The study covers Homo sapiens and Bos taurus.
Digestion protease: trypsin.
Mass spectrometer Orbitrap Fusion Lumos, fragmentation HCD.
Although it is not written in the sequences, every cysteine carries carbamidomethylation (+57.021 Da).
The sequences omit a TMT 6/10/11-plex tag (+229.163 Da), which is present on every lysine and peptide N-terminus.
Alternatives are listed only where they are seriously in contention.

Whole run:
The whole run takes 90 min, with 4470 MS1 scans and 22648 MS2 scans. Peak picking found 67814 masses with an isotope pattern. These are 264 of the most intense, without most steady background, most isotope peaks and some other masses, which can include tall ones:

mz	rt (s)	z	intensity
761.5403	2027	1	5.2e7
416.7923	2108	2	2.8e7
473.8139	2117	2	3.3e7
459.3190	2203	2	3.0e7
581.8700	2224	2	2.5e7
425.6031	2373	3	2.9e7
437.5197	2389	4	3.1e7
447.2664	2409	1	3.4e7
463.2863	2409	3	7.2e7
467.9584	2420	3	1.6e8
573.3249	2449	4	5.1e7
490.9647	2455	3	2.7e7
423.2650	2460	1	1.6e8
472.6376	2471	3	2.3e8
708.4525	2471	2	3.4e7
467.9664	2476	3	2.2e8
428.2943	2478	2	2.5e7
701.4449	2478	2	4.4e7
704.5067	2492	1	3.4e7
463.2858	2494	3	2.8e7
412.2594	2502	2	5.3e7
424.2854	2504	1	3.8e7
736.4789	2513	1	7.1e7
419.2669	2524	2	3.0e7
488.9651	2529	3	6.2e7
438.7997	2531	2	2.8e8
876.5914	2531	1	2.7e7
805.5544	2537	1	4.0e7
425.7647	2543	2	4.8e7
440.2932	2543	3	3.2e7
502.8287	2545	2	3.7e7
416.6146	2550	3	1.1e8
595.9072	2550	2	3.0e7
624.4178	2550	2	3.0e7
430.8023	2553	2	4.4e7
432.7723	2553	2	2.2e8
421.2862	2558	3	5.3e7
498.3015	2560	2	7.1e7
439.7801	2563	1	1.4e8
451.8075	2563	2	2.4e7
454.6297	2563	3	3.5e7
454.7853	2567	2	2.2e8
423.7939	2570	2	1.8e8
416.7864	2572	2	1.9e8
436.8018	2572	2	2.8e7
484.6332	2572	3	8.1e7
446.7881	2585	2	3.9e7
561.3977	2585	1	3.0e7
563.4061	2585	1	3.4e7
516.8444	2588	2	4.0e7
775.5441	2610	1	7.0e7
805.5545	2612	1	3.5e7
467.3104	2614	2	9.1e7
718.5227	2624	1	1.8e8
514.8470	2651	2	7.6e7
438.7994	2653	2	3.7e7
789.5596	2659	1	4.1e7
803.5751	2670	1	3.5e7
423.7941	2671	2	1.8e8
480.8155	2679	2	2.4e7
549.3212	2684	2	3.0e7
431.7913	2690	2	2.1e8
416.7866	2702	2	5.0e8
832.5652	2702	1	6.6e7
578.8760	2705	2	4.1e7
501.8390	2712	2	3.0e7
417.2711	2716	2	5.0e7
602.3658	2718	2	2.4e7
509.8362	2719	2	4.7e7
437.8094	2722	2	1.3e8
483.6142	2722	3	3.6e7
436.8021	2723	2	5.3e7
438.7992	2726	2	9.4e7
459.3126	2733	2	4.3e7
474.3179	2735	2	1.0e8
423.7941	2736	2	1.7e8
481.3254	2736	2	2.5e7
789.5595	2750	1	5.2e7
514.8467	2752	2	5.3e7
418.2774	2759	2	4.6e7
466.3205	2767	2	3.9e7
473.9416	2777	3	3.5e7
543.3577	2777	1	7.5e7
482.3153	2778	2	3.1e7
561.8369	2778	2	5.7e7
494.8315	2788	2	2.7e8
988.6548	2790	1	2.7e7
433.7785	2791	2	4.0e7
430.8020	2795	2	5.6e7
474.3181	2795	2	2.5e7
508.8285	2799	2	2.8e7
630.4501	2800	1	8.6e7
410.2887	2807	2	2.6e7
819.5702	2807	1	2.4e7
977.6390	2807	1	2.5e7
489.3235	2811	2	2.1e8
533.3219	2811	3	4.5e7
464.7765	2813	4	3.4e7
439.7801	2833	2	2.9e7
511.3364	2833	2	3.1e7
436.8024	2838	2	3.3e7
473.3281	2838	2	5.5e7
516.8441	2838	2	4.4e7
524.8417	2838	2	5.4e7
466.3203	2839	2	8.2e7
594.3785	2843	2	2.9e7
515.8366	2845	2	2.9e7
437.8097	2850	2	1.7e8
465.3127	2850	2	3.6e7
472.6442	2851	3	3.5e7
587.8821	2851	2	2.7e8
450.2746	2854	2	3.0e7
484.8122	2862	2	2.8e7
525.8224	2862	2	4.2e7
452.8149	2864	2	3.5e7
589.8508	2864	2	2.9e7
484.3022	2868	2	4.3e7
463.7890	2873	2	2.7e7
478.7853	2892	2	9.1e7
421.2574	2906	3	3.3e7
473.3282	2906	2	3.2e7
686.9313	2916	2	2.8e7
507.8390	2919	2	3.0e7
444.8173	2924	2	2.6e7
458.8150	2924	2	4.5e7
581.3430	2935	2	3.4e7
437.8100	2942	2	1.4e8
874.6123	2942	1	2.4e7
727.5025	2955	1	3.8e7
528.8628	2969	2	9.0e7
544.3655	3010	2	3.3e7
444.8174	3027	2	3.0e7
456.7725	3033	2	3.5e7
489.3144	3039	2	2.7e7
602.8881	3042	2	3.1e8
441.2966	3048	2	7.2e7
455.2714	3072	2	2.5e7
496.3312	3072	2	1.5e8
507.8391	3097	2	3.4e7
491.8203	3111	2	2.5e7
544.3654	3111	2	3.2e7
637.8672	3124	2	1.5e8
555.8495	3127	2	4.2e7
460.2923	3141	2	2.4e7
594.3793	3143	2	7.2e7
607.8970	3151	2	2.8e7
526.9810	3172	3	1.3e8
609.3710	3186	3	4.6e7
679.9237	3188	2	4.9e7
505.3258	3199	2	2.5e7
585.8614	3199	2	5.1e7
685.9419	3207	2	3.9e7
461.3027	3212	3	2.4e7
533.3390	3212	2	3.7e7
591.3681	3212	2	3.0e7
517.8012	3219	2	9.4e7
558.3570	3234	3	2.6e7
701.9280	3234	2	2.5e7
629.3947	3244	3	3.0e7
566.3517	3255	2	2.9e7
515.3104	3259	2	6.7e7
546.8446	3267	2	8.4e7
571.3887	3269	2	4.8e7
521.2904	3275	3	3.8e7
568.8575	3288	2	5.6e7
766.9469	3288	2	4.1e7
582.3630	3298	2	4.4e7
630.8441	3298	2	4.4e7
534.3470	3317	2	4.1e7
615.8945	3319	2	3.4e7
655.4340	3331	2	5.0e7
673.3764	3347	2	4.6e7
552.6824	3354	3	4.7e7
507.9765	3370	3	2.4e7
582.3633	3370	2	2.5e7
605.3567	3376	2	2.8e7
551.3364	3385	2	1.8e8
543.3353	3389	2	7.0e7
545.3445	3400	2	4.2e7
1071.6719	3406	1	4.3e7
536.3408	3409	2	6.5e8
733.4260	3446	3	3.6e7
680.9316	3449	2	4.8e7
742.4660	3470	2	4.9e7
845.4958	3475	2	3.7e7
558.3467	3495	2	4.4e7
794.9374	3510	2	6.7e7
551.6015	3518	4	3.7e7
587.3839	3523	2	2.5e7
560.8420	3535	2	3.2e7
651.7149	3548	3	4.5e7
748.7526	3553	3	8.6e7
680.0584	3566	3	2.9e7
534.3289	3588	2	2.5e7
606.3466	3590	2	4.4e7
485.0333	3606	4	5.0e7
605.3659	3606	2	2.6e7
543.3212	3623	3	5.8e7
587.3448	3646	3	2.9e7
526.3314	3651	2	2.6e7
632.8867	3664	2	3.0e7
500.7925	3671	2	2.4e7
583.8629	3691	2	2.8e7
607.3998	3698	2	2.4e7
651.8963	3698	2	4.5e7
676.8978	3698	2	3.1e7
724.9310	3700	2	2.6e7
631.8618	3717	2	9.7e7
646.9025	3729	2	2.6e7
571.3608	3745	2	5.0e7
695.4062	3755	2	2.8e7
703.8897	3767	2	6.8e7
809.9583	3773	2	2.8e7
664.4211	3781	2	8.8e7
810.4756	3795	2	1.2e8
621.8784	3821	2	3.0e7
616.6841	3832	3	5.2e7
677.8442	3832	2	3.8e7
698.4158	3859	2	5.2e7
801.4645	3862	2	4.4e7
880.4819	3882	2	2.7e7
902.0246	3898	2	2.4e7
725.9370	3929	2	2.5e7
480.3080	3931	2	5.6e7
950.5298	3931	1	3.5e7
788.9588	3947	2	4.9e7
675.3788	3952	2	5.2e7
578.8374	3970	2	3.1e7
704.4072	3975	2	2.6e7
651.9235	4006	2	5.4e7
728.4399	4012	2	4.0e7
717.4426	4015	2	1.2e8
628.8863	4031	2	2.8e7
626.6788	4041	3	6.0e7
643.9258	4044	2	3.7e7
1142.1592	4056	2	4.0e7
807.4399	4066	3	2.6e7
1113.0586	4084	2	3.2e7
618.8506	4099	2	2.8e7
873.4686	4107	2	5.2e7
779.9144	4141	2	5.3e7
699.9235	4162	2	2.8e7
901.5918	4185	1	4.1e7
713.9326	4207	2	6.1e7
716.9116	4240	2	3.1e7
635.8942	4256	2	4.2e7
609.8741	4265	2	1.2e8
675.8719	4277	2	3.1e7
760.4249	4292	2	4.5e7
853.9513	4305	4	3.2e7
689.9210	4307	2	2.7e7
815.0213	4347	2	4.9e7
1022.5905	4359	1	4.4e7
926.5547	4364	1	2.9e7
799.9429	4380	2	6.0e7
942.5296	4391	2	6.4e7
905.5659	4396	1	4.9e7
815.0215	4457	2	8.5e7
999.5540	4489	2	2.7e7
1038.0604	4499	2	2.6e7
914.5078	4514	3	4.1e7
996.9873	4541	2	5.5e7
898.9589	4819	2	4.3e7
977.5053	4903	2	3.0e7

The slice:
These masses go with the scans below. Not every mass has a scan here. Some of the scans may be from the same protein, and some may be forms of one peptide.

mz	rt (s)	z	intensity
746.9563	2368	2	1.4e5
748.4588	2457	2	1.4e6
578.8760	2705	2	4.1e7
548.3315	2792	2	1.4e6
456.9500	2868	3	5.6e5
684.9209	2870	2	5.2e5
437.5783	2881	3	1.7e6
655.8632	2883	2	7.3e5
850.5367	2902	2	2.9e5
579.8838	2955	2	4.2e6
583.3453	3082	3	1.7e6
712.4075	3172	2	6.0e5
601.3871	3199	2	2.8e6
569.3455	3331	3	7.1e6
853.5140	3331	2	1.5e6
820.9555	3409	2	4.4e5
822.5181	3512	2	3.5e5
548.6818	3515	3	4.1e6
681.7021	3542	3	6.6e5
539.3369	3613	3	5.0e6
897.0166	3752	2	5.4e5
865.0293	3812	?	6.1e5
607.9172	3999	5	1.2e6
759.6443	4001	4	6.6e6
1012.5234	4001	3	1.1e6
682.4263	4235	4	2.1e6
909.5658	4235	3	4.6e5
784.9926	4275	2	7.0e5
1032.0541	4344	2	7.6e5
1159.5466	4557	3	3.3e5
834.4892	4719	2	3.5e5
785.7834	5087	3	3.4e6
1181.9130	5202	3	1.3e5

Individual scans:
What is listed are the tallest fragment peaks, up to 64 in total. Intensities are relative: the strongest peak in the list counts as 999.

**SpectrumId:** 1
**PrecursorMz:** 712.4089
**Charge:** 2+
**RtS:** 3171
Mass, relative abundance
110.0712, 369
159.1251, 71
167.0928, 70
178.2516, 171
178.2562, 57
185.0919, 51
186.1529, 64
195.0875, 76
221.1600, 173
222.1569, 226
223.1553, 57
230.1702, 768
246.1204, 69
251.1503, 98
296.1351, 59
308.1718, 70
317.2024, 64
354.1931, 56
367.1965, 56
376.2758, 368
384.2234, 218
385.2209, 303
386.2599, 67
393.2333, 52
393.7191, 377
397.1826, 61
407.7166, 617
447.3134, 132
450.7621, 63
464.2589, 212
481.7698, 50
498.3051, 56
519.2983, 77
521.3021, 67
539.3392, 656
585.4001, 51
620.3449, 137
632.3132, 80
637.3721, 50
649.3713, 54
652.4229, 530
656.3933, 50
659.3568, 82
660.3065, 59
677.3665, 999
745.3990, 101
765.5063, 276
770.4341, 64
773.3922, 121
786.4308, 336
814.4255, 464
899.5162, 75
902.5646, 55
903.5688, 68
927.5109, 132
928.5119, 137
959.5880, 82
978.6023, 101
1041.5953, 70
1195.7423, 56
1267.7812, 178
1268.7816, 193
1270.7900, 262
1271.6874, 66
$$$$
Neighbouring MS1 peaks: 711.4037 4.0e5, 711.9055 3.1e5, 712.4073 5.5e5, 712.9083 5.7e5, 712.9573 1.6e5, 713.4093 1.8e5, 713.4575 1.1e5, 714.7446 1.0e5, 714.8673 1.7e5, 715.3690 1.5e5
Ions assigned: -
Peptide: no confident match

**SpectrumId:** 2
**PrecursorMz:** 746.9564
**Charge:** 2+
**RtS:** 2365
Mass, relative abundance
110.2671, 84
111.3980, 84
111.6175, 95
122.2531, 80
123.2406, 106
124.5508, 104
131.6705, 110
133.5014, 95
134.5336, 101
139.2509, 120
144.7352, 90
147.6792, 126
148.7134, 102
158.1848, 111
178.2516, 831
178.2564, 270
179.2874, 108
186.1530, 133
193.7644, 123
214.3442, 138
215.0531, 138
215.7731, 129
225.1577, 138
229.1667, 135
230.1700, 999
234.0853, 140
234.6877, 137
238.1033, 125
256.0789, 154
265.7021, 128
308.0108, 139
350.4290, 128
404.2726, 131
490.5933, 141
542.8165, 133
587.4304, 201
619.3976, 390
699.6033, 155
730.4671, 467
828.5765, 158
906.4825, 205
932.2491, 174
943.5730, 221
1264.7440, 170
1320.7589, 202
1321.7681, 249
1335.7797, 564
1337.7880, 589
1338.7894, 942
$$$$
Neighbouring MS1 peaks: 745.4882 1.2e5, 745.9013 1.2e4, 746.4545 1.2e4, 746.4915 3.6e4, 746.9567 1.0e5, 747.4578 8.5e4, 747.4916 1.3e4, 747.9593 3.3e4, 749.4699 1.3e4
Ions assigned: -
Peptide: unassigned

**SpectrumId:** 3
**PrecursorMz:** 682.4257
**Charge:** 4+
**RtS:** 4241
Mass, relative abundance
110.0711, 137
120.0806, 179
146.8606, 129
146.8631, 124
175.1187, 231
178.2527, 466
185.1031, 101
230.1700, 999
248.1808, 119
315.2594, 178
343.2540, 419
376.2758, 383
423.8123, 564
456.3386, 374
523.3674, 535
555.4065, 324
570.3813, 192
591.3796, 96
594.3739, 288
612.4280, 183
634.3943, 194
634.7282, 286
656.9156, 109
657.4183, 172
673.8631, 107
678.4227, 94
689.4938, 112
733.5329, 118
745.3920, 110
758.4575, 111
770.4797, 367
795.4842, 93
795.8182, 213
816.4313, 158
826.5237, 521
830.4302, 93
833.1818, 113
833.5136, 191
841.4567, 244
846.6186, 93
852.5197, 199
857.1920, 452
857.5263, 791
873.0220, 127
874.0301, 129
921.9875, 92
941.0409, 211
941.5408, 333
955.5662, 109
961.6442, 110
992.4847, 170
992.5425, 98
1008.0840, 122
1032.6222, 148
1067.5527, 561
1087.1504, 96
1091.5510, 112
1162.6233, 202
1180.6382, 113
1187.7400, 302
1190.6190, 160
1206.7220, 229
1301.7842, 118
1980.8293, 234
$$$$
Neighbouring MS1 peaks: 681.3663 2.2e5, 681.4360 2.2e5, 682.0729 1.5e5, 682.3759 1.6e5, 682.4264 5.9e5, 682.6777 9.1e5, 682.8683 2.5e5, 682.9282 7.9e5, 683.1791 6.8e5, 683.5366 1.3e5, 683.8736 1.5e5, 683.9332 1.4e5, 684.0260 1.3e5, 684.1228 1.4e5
Ions assigned: 230.1700 (intact tag), 315.2594 (a1), 343.2540 (b1), 376.2758 (y1), 423.8123 (y3++), 456.3386 (b2), 555.4065 (b3), 591.3796 (y9+++), 594.3739 (y6++), 612.4280 (b4), 634.3943 (y10+++), 634.7282 (y10+++ iso1), 656.9156 (b8++), 657.4183 (b8++ iso1), 733.5329 (y2), 770.4797 (b10++), 795.4842 (y15+++), 795.8182 (y15+++ iso1), 826.5237 (b6), 846.6186 (y3), 941.0409 (b13++), 941.5408 (b13++ iso1), 955.5662 (b7), 961.6442 (y4), 1187.7400 (y6), 1301.7842 (y7)
Peptide: LLVGVDEKLNPEDIKK 0.99
Protein: ATP-citrate synthase (ACLY, P53396)

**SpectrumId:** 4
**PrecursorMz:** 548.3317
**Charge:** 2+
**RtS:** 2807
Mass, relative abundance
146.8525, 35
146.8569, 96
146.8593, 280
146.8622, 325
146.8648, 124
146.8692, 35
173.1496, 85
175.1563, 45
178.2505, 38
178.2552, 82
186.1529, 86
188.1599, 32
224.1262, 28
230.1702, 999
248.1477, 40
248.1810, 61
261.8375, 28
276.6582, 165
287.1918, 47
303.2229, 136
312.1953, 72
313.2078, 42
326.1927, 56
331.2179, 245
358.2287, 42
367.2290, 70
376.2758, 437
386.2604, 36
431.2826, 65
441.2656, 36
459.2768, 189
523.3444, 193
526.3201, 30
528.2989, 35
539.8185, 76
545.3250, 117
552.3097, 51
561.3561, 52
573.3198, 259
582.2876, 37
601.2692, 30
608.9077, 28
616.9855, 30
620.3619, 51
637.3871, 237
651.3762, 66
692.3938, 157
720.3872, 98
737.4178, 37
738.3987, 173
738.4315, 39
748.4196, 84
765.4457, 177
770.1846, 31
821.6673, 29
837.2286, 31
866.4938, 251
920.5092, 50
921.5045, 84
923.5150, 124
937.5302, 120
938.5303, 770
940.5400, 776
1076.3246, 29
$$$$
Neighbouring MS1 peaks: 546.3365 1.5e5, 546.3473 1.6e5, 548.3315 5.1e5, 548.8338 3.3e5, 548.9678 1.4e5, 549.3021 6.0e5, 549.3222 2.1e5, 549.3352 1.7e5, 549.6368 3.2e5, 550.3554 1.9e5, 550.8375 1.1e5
Ions assigned: 230.1702 (intact tag), 287.1918 (b1), 358.2287 (b2), 376.2758 (y1), 431.2826 (a3), 441.2656 (b3-H2O), 459.2768 (b3), 523.3444 (y2), 539.8185 (precursor-NH3++), 545.3250 (a5), 573.3198 (b5), 620.3619 (y4-NH3), 637.3871 (y4), 692.3938 (a6), 720.3872 (b6), 738.4315 (y5)
Peptide: GATGGFK 0.98
Protein: Peroxisomal membrane protein 2 (PXMP2, A0AAA9SCT0, Bos taurus)

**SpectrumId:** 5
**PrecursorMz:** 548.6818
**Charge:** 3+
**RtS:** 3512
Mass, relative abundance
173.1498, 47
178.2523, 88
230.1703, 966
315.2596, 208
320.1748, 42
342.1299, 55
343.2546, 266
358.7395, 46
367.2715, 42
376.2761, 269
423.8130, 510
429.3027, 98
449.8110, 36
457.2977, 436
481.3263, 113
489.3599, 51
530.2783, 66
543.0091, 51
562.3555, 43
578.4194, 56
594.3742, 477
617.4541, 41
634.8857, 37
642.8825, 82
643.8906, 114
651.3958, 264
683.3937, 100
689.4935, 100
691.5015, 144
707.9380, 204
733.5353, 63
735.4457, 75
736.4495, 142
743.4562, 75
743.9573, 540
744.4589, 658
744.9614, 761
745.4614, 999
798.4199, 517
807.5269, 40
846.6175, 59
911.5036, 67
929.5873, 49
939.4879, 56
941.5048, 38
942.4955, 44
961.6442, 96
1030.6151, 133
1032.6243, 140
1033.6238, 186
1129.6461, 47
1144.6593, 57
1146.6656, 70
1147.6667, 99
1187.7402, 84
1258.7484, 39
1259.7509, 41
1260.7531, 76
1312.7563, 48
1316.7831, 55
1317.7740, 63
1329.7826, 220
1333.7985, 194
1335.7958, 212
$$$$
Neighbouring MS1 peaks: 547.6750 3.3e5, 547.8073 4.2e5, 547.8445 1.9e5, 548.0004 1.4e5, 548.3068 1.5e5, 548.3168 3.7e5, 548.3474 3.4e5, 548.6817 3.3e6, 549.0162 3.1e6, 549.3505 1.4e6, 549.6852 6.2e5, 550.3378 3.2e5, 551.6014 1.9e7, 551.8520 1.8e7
Compared with scan 3, this peptide measures about 1082.65 Da lighter. The peaks in common include scan 3's b1, y1, y2, y3, y3++, y4, y6 and y6++.
Ions assigned: 230.1703 (intact tag), 315.2596 (a1), 342.1299 (internal PED), 343.2546 (b1), 367.2715 (y2++), 376.2761 (y1), 423.8130 (y3++), 429.3027 (a2), 457.2977 (b2), 481.3263 (y4++), 543.0091 (precursor-NH3+++), 594.3742 (y6++), 634.8857 (b7++), 642.8825 (y7-NH3++), 651.3958 (y7++), 683.3937 (b4), 733.5353 (y2), 798.4199 (b5), 846.6175 (y3), 911.5036 (b6), 961.6442 (y4), 1187.7402 (y6)
Peptide: LNPEDIKK 0.99
Protein: ATP-citrate synthase (ACLY, P53396)

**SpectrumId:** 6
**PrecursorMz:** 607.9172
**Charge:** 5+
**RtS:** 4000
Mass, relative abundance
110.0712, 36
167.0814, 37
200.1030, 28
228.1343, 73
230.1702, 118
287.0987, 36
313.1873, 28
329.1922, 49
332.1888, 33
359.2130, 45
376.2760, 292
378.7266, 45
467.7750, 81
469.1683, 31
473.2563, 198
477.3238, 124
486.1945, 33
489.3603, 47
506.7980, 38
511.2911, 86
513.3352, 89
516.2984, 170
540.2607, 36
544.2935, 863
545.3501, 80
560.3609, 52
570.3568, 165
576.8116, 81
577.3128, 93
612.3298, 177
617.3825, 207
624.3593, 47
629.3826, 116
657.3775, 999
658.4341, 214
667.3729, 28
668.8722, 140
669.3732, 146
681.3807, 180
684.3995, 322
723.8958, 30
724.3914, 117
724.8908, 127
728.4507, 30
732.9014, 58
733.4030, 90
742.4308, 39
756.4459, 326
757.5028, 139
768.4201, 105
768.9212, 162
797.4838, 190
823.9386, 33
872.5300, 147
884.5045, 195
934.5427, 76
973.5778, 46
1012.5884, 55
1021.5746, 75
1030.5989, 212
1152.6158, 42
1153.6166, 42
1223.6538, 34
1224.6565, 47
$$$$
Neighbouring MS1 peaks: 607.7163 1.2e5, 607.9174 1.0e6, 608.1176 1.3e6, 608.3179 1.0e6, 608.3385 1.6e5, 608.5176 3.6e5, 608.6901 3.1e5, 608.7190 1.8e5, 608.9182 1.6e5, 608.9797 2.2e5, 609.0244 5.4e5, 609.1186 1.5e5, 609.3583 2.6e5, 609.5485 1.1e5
Ions assigned: 110.0712 (immonium H), 200.1030 (internal QA), 228.1343 (internal VQ), 230.1702 (intact tag), 287.0987 (internal DGN), 313.1873 (internal AQL), 359.2130 (b1), 376.2760 (y1), 467.7750 (y6++), 473.2563 (b2), 511.2911 (y7++), 513.3352 (y2), 516.2984 (a3), 544.2935 (b3), 570.3568 (y3), 576.8116 (y8++), 577.3128 (y8++ iso1), 612.3298 (y9++), 629.3826 (a4), 657.3775 (b4), 667.3729 (y4-NH3), 668.8722 (y10++), 669.3732 (y10++ iso1), 684.3995 (y4), 723.8958 (y11-H2O++), 724.3914 (y11-NH3++), 724.8908 (y11-NH3++ iso1), 728.4507 (a5), 732.9014 (y11++), 733.4030 (y11++ iso1), 756.4459 (b5), 768.4201 (y12++), 768.9212 (y12++ iso1), 797.4838 (y5), 823.9386 (y13-NH3++), 884.5045 (b6), 934.5427 (y6), 1021.5746 (y7), 1152.6158 (y8), 1153.6166 (y8 iso1), 1223.6538 (y9), 1224.6565 (y9 iso1)
Peptide: ENALVQMADGNQAQLAMSHLNGHK 0.99
Protein: Polypyrimidine tract-binding protein 1 (PTBP1, P26599)

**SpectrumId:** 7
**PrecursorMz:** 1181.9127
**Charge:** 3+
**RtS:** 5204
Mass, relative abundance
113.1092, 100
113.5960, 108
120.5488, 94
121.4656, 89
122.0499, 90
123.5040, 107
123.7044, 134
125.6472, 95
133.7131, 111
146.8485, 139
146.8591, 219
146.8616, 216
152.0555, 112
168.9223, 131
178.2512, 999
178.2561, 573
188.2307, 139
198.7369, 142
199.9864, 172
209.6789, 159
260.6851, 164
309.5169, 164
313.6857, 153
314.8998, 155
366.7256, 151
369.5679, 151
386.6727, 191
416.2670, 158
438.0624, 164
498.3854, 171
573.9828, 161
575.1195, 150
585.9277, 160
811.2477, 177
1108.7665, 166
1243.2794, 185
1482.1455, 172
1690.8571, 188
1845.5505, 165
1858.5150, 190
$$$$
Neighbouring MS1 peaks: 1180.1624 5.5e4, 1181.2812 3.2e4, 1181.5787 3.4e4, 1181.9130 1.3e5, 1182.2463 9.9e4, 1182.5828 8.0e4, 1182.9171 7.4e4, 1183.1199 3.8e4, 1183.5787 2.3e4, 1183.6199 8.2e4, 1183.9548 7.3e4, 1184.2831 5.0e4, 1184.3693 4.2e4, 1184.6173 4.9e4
Ions assigned: -
Peptide: unknown

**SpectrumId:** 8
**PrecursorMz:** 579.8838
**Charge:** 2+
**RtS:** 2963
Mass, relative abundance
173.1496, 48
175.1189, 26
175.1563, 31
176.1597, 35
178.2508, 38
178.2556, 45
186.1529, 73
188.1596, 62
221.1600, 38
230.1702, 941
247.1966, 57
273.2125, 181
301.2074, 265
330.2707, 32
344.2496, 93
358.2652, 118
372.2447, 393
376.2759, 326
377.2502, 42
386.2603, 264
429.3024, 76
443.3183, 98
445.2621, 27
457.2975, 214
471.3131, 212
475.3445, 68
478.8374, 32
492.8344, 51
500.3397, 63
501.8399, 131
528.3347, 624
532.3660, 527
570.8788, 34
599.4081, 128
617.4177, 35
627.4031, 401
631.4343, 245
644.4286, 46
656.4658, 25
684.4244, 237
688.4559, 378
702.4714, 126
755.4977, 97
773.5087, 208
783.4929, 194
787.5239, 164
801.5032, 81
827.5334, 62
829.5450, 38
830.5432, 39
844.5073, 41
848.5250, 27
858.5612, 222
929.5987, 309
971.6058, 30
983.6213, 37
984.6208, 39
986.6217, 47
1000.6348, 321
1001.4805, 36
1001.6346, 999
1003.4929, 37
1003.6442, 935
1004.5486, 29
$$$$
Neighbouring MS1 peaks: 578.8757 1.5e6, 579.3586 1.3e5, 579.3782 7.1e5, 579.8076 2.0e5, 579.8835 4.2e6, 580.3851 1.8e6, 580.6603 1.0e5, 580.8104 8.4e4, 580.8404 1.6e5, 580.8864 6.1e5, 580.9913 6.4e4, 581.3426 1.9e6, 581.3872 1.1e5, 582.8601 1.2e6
Ions assigned: -
Peptide: no peptide assigned

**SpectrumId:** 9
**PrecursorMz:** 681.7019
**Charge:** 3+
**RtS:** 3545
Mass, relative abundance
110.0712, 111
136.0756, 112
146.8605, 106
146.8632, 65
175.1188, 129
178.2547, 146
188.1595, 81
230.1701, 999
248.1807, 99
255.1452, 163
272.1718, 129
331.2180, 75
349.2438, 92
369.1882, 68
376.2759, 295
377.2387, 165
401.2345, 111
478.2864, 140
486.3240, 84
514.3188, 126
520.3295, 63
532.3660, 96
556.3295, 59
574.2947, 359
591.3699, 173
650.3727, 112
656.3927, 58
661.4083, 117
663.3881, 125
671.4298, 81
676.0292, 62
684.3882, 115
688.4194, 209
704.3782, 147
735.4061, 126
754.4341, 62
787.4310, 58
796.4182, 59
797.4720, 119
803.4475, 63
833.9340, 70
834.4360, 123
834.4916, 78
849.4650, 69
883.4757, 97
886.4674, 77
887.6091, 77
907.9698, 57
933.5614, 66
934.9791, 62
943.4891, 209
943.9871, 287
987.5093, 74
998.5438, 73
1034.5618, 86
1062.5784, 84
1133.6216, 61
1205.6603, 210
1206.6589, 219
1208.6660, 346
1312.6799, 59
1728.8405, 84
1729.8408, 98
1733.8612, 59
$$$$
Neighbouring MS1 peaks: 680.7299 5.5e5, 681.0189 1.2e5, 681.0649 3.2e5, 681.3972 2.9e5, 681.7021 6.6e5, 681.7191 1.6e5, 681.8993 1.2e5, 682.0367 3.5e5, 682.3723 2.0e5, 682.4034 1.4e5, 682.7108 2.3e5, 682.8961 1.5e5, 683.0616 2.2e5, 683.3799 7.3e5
Ions assigned: 136.0756 (immonium Y), 175.1188 (y1), 230.1701 (intact tag), 255.1452 (y2-NH3), 272.1718 (y2), 349.2438 (a1), 369.1882 (y3-NH3), 377.2387 (b1), 478.2864 (b2), 574.2947 (y5), 591.3699 (b3), 676.0292 (precursor-NH3+++), 735.4061 (b8++), 754.4341 (b4), 833.9340 (y12++), 834.4360 (y12++ iso1), 883.4757 (b5), 886.4674 (b11++)
Peptide: FTLYENKDSTNPR 0.99
Protein: DNA-directed RNA polymerase I subunit RPA49 (POLR1E, Q9GZS1)

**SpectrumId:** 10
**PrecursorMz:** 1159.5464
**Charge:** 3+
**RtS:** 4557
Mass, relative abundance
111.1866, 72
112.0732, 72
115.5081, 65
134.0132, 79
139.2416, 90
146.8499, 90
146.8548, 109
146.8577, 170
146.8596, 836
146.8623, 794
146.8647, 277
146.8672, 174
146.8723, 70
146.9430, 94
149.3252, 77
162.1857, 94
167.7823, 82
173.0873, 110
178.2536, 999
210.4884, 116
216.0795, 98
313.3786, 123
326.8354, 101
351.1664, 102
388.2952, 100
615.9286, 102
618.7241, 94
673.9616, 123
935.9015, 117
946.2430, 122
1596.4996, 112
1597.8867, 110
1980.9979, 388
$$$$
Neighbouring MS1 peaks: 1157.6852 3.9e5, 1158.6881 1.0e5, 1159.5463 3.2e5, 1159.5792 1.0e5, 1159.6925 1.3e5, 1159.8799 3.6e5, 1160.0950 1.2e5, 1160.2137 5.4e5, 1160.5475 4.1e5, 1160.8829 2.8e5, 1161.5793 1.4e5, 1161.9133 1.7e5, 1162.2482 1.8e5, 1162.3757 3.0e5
Ions assigned: -
Peptide: none found

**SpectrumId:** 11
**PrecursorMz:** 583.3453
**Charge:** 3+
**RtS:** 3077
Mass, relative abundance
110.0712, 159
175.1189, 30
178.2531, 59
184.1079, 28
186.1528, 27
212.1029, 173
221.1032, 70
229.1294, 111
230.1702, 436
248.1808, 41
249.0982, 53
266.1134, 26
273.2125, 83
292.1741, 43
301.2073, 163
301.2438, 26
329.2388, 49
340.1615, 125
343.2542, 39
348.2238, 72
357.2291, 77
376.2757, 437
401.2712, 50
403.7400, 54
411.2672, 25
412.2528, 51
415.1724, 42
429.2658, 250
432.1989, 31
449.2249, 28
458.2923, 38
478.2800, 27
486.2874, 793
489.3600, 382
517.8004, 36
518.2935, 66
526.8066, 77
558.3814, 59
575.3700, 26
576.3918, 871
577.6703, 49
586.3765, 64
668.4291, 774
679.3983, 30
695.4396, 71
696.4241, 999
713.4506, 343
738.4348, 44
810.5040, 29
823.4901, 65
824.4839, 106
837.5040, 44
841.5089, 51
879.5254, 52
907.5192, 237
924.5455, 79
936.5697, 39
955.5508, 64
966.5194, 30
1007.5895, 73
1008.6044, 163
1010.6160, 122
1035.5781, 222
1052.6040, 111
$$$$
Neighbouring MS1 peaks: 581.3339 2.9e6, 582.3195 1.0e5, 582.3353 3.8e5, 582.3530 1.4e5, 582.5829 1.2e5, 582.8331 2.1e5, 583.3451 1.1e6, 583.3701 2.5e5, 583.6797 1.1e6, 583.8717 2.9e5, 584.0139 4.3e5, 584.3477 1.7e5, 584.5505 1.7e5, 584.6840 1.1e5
Ions assigned: 110.0712 (immonium H), 184.1079 (internal PN-CO), 212.1029 (internal PN), 230.1702 (intact tag), 273.2125 (a1), 301.2073 (b1), 340.1615 (internal PNQ), 348.2238 (y4-H2O++), 357.2291 (y4++), 376.2757 (y1), 401.2712 (a2), 429.2658 (b2), 458.2923 (a3), 478.2800 (y6++), 486.2874 (b3), 489.3600 (y2), 517.8004 (y7-H2O++), 518.2935 (y7-NH3++), 526.8066 (y7++), 558.3814 (y3-H2O), 576.3918 (y3), 577.6703 (precursor-NH3+++), 668.4291 (a5), 679.3983 (b5-NH3), 695.4396 (y4-H2O), 696.4241 (b5), 713.4506 (y4), 824.4839 (y5-NH3), 841.5089 (y5), 879.5254 (a7), 907.5192 (b7), 955.5508 (y6), 1007.5895 (a8), 1035.5781 (b8), 1052.6040 (y7)
Peptide: AQGPLPNQHSLK 0.99
Protein: Angiomotin (AMOT, Q4VCS5)

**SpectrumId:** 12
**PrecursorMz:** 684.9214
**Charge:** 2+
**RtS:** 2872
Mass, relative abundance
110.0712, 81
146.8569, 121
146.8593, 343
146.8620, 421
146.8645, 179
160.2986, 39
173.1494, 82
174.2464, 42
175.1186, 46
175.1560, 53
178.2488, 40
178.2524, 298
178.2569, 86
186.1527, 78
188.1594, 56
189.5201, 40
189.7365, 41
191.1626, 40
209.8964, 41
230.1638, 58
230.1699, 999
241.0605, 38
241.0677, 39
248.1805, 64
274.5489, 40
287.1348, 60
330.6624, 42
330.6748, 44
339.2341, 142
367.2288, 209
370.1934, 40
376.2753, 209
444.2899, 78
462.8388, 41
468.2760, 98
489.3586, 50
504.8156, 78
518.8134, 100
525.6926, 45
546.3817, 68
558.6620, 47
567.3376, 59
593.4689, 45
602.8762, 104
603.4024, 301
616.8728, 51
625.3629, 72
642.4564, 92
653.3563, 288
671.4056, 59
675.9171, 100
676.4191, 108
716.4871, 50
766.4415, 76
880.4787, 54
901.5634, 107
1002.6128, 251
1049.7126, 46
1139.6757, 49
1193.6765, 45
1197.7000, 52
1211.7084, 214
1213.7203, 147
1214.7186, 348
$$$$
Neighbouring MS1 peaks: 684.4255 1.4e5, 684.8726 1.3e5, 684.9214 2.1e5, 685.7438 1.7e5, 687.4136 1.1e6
Ions assigned: 110.0712 (immonium H), 230.1699 (intact tag), 287.1348 (internal TGQ), 339.2341 (a1), 367.2288 (b1), 376.2753 (y1), 468.2760 (b2), 489.3586 (y2), 546.3817 (y3), 603.4024 (y4), 625.3629 (a4), 653.3563 (b4), 675.9171 (precursor-H2O++), 676.4191 (precursor-H2O++ iso1), 716.4871 (y5), 766.4415 (b5), 880.4787 (b7), 901.5634 (y7), 1002.6128 (y8)
Peptide: HTGQIGGLK 0.99
Protein: Threonine--tRNA ligase, mitochondrial (TARS2, Q9BW92)

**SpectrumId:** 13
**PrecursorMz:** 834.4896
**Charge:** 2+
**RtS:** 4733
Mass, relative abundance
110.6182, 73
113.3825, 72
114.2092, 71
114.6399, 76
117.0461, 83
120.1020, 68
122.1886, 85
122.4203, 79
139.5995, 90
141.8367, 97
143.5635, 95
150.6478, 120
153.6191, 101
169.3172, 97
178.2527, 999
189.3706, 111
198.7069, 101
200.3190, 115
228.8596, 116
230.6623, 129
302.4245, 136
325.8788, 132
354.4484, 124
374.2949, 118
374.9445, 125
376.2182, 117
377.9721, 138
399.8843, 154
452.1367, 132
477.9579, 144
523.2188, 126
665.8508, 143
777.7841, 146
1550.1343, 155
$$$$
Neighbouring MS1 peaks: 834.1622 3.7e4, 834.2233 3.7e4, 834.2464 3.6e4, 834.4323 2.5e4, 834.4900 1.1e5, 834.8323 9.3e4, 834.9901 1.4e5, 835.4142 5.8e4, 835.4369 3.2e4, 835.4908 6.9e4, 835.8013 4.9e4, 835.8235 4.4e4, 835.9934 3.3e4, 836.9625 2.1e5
Ions assigned: -
Peptide: not identified

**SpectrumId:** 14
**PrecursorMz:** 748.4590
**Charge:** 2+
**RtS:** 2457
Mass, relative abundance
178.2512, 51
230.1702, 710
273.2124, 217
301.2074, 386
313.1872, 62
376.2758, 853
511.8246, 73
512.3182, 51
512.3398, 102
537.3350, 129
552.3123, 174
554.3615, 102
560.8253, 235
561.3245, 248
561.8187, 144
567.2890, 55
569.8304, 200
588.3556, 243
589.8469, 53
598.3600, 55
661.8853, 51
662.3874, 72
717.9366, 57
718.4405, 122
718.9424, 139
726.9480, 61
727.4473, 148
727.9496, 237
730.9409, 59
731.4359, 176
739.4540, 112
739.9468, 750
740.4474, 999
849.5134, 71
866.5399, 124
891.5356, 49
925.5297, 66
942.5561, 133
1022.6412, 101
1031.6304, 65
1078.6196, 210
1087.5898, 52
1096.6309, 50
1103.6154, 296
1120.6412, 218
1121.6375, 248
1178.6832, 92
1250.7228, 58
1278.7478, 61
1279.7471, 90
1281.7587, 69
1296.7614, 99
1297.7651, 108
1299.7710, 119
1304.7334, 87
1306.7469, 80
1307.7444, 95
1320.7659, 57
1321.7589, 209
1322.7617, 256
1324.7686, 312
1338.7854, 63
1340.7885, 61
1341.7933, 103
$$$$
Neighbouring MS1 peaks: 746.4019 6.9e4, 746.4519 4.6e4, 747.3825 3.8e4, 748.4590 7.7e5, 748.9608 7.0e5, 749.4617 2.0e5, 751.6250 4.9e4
Ions assigned: -
Peptide: unassigned

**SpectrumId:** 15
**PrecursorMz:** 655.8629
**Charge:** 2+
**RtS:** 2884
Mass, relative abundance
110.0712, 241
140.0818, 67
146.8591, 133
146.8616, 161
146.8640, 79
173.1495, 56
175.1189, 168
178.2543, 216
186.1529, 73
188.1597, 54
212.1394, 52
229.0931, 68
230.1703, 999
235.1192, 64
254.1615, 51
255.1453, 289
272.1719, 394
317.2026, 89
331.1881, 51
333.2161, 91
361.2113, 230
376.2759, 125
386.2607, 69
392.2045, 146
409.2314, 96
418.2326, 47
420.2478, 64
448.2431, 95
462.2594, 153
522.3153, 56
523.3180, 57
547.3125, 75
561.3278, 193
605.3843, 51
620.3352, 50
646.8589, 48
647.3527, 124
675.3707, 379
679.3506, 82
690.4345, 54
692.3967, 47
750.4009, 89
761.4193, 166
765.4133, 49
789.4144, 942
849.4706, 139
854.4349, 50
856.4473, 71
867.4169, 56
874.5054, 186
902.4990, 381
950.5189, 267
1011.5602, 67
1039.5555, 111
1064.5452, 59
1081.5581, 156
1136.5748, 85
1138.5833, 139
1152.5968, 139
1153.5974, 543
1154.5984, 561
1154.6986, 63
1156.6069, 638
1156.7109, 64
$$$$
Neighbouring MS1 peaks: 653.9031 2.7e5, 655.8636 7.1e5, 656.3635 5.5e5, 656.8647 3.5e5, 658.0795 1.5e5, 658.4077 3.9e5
Ions assigned: 110.0712 (immonium H), 175.1189 (y1), 229.0931 (internal NN), 230.1703 (intact tag), 235.1192 (internal HP), 254.1615 (y2-H2O), 255.1453 (y2-NH3), 272.1719 (y2), 333.2161 (a1), 361.2113 (b1), 392.2045 (y3-NH3), 409.2314 (y3), 462.2594 (b2), 522.3153 (y4), 561.3278 (b3), 646.8589 (precursor-H2O++), 647.3527 (precursor-NH3++), 675.3707 (b4), 750.4009 (y6), 761.4193 (a5), 789.4144 (b5), 849.4706 (y7), 874.5054 (a6), 902.4990 (b6), 950.5189 (y8), 1011.5602 (a7), 1039.5555 (b7)
Peptide: MTVNNLHPR 0.99
Protein: Polymerase delta-interacting protein 3 (POLDIP3, Q9BY77)

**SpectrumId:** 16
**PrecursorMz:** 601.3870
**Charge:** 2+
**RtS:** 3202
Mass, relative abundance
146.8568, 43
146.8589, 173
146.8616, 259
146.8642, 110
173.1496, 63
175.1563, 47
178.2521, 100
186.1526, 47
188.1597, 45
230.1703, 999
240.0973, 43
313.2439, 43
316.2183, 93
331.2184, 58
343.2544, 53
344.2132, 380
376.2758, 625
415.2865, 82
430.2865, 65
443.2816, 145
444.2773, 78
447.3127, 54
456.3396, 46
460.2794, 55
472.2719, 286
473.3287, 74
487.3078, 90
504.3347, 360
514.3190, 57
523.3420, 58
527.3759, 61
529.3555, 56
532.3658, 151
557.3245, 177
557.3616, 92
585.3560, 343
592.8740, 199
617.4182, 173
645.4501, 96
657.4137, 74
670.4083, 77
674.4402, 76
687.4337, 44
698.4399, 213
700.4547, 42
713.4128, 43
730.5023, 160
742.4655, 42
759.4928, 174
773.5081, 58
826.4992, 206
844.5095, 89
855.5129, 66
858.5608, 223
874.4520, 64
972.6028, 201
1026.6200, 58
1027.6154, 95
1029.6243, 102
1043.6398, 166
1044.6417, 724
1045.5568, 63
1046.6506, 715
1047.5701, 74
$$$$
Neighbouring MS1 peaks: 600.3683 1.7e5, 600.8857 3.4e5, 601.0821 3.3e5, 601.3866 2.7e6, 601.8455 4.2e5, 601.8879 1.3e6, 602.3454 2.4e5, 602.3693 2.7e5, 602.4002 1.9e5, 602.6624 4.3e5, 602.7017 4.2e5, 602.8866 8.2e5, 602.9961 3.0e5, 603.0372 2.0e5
Ions assigned: 230.1703 (intact tag), 316.2183 (a1), 344.2132 (b1), 376.2758 (y1), 487.3078 (y2-NH3), 504.3347 (y2), 557.3616 (a4), 585.3560 (b4), 592.8740 (precursor-NH3++), 617.4182 (y3), 657.4137 (y4-NH3), 674.4402 (y4), 698.4399 (b5), 826.4992 (b6), 858.5608 (y6)
Peptide: NALGLQK 0.85; alternatively none of these 0.15
Protein: Alkaline phosphatase, tissue-nonspecific isozyme (O77583, Bos taurus)

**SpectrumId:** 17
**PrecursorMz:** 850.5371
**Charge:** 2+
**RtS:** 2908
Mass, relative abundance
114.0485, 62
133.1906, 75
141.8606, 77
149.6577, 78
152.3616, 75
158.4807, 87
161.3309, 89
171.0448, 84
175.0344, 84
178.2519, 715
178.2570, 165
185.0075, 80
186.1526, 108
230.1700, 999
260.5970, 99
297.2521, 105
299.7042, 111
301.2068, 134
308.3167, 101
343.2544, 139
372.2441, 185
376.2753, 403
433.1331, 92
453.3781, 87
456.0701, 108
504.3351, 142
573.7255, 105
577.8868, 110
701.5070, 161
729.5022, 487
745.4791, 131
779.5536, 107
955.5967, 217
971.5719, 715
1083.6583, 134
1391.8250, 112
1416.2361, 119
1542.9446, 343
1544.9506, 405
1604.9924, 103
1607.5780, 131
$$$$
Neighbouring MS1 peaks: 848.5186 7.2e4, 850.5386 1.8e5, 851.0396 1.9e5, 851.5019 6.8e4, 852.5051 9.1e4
Ions assigned: 230.1700 (intact tag), 301.2068 (b1), 372.2441 (b2), 376.2753 (y1), 504.3351 (y2), 701.5070 (a3), 729.5022 (b3), 745.4791 (y4), 955.5967 (b5), 971.5719 (y6), 1083.6583 (b6)
Peptide: AAKPEQIQK 0.99
Protein: Serine/threonine-protein kinase VRK1 (VRK1, Q99986)

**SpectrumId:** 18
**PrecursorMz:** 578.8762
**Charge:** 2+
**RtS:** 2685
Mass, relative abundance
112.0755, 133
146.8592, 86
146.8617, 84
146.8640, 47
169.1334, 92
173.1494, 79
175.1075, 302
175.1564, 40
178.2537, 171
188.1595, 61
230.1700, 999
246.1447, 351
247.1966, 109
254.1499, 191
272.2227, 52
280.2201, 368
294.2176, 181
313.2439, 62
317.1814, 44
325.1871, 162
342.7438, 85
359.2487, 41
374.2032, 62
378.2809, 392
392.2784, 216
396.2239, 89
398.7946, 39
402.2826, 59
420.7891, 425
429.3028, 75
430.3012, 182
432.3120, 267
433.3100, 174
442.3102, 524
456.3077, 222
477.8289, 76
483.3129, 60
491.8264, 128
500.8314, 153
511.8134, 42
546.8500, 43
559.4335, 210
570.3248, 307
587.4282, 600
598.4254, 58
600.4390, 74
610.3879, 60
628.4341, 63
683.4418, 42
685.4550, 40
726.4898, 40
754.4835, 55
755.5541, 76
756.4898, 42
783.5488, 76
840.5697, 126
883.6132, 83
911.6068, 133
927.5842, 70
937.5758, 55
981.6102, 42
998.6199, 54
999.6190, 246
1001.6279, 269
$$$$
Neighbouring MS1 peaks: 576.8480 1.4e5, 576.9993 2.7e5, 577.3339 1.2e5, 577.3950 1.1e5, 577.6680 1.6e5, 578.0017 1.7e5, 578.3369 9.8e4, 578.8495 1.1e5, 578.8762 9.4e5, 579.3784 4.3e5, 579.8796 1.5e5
Ions assigned: -
Peptide: not identified

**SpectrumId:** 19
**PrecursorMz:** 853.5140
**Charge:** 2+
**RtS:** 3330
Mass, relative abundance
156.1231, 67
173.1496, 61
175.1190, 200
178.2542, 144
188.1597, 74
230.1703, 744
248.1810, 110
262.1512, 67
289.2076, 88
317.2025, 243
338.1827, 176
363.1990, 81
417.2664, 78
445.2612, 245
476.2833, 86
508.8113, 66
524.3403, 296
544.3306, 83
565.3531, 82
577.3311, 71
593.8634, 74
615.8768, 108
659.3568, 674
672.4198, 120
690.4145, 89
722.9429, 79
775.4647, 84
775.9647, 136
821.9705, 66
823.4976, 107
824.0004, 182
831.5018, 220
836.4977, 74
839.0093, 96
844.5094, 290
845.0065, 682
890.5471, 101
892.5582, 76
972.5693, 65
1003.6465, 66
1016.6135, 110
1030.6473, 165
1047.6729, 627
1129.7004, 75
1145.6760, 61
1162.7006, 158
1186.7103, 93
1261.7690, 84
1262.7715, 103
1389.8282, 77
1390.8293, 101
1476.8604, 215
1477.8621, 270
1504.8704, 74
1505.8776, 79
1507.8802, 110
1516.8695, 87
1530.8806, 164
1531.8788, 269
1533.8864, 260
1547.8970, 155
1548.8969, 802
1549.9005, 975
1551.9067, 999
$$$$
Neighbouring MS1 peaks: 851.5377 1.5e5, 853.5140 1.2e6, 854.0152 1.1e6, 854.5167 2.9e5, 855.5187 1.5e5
Ions assigned: 175.1190 (y1), 230.1703 (intact tag), 262.1512 (y2), 289.2076 (a1), 317.2025 (b1), 363.1990 (y3), 417.2664 (a2), 445.2612 (b2), 476.2833 (y4), 508.8113 (b5++), 524.3403 (y7++), 544.3306 (b3), 565.3531 (b6++), 577.3311 (y5), 615.8768 (b7++), 659.3568 (b4), 672.4198 (b8++), 690.4145 (y6), 722.9429 (b9++), 844.5094 (precursor-H2O++), 845.0065 (precursor-NH3++), 1016.6135 (b5), 1030.6473 (y7-NH3), 1047.6729 (y7), 1129.7004 (b6), 1145.6760 (y8-NH3), 1162.7006 (y8), 1261.7690 (y9), 1262.7715 (y9 iso1), 1389.8282 (y10), 1390.8293 (y10 iso1)
Peptide: SQVDKLTLTSR 0.99
Protein: Ornithine aminotransferase, mitochondrial (OAT, P04181)

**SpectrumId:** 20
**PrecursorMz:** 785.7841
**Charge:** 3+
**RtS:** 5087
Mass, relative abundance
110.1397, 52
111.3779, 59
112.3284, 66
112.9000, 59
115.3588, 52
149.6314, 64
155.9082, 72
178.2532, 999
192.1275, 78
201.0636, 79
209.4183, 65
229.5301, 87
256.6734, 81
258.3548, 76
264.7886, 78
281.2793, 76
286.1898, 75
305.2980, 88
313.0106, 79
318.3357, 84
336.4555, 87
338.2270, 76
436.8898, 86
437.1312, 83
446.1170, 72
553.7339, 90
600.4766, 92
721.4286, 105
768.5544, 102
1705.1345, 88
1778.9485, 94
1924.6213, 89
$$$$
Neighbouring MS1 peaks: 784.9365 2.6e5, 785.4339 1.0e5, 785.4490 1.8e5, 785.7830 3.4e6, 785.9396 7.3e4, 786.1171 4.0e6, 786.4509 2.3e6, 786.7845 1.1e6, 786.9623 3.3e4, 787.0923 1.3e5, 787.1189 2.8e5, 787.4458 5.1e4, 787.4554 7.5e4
Ions assigned: -
Peptide: unidentified

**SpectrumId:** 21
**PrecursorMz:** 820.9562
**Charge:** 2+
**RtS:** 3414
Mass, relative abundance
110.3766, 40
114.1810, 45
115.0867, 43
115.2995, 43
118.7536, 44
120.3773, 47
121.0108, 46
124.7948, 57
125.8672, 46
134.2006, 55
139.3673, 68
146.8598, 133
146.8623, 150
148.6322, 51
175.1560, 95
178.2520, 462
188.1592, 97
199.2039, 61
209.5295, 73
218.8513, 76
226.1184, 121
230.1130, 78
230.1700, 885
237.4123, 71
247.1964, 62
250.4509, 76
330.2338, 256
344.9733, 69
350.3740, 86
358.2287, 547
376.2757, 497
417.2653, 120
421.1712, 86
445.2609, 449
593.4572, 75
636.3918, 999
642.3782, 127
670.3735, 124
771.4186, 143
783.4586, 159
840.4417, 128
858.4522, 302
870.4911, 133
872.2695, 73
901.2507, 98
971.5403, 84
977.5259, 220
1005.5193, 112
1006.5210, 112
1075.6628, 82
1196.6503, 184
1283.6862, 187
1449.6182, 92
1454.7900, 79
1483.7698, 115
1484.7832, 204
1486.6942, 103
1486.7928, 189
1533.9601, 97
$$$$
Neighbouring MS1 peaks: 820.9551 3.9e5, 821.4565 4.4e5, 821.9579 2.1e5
Ions assigned: 226.1184 (internal PQ), 230.1130 (internal QT), 230.1700 (intact tag), 330.2338 (a1), 358.2287 (b1), 376.2757 (y1), 417.2653 (a2), 445.2609 (b2), 636.3918 (y3), 642.3782 (a4), 670.3735 (b4), 771.4186 (b5), 783.4586 (y4), 840.4417 (b6-H2O), 858.4522 (b6), 870.4911 (y5), 971.5403 (y6), 977.5259 (a7), 1005.5193 (b7), 1006.5210 (b7 iso1), 1196.6503 (y8), 1283.6862 (y9)
Peptide: QSPQTSFPYK 0.99
Protein: MAP7 domain-containing protein 3 (MAP7D3, Q8IWC1)

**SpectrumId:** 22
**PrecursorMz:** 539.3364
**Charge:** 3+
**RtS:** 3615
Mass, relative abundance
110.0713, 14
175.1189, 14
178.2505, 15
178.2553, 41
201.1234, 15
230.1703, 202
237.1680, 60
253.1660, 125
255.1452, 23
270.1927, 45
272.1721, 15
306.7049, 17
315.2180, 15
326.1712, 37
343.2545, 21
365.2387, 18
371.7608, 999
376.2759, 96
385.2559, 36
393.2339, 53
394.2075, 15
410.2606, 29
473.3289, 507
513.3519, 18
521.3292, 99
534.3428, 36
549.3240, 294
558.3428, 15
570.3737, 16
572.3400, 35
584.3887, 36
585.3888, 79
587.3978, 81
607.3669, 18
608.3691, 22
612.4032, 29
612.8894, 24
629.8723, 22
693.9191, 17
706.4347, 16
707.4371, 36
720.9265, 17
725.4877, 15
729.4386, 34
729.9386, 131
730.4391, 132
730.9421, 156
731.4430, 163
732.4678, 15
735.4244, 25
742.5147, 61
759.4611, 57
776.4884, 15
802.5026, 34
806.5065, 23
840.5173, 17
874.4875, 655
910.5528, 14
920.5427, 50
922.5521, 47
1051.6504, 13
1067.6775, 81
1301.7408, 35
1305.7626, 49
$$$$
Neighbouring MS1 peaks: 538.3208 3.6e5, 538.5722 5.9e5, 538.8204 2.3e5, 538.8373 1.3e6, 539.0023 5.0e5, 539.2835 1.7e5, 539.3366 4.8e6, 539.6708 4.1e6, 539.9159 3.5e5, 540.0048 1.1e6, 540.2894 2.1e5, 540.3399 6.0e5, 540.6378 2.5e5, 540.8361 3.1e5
Ions assigned: -
Peptide: unidentified

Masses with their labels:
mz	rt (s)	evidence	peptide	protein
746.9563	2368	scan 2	unassigned	-
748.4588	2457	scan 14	unassigned	-
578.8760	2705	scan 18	unassigned	-
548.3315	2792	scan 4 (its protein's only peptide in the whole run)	GATGGFK	PXMP2 (rests on one peptide)
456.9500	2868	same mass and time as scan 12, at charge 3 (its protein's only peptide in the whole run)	HTGQIGGLK	TARS2 (rests on one peptide)
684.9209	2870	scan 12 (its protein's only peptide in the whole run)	HTGQIGGLK	TARS2 (rests on one peptide)
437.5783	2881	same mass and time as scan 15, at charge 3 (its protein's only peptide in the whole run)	MTVNNLHPR	POLDIP3 (rests on one peptide)
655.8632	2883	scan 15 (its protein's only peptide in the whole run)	MTVNNLHPR	POLDIP3 (rests on one peptide)
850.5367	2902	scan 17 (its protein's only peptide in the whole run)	AAKPEQIQK	VRK1 (rests on one peptide)
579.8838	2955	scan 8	unassigned	-
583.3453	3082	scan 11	AQGPLPNQHSLK	AMOT
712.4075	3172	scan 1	unassigned	-
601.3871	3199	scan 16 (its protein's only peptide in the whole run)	NALGLQK	Alkaline phosphatase, tissue-nonspecific isozyme (O77583) (rests on one peptide)
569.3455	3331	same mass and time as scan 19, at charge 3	SQVDKLTLTSR	OAT
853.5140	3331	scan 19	SQVDKLTLTSR	OAT
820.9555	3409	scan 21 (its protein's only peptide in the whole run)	QSPQTSFPYK	MAP7D3 (rests on one peptide)
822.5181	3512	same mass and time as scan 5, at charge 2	LNPEDIKK	ACLY
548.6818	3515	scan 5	LNPEDIKK	ACLY
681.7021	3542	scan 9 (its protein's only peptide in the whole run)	FTLYENKDSTNPR	POLR1E (rests on one peptide)
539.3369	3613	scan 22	unassigned	-
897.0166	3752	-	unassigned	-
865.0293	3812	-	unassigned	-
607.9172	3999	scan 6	ENALVQMADGNQAQLAMSHLNGHK	PTBP1
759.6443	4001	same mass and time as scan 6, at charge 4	ENALVQMADGNQAQLAMSHLNGHK	PTBP1
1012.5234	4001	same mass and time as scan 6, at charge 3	ENALVQMADGNQAQLAMSHLNGHK	PTBP1
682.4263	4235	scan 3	LLVGVDEKLNPEDIKK	ACLY
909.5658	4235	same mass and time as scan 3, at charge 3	LLVGVDEKLNPEDIKK	ACLY
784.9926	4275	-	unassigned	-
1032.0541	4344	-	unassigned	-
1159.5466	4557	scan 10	unassigned	-
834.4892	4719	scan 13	unassigned	-
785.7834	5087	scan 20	unassigned	-
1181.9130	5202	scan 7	unassigned	-

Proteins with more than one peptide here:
- Scans 3 and 5: 2 peptides of ATP-citrate synthase (ACLY, P53396). These scans cover residues 152-167 of its 1101 residues.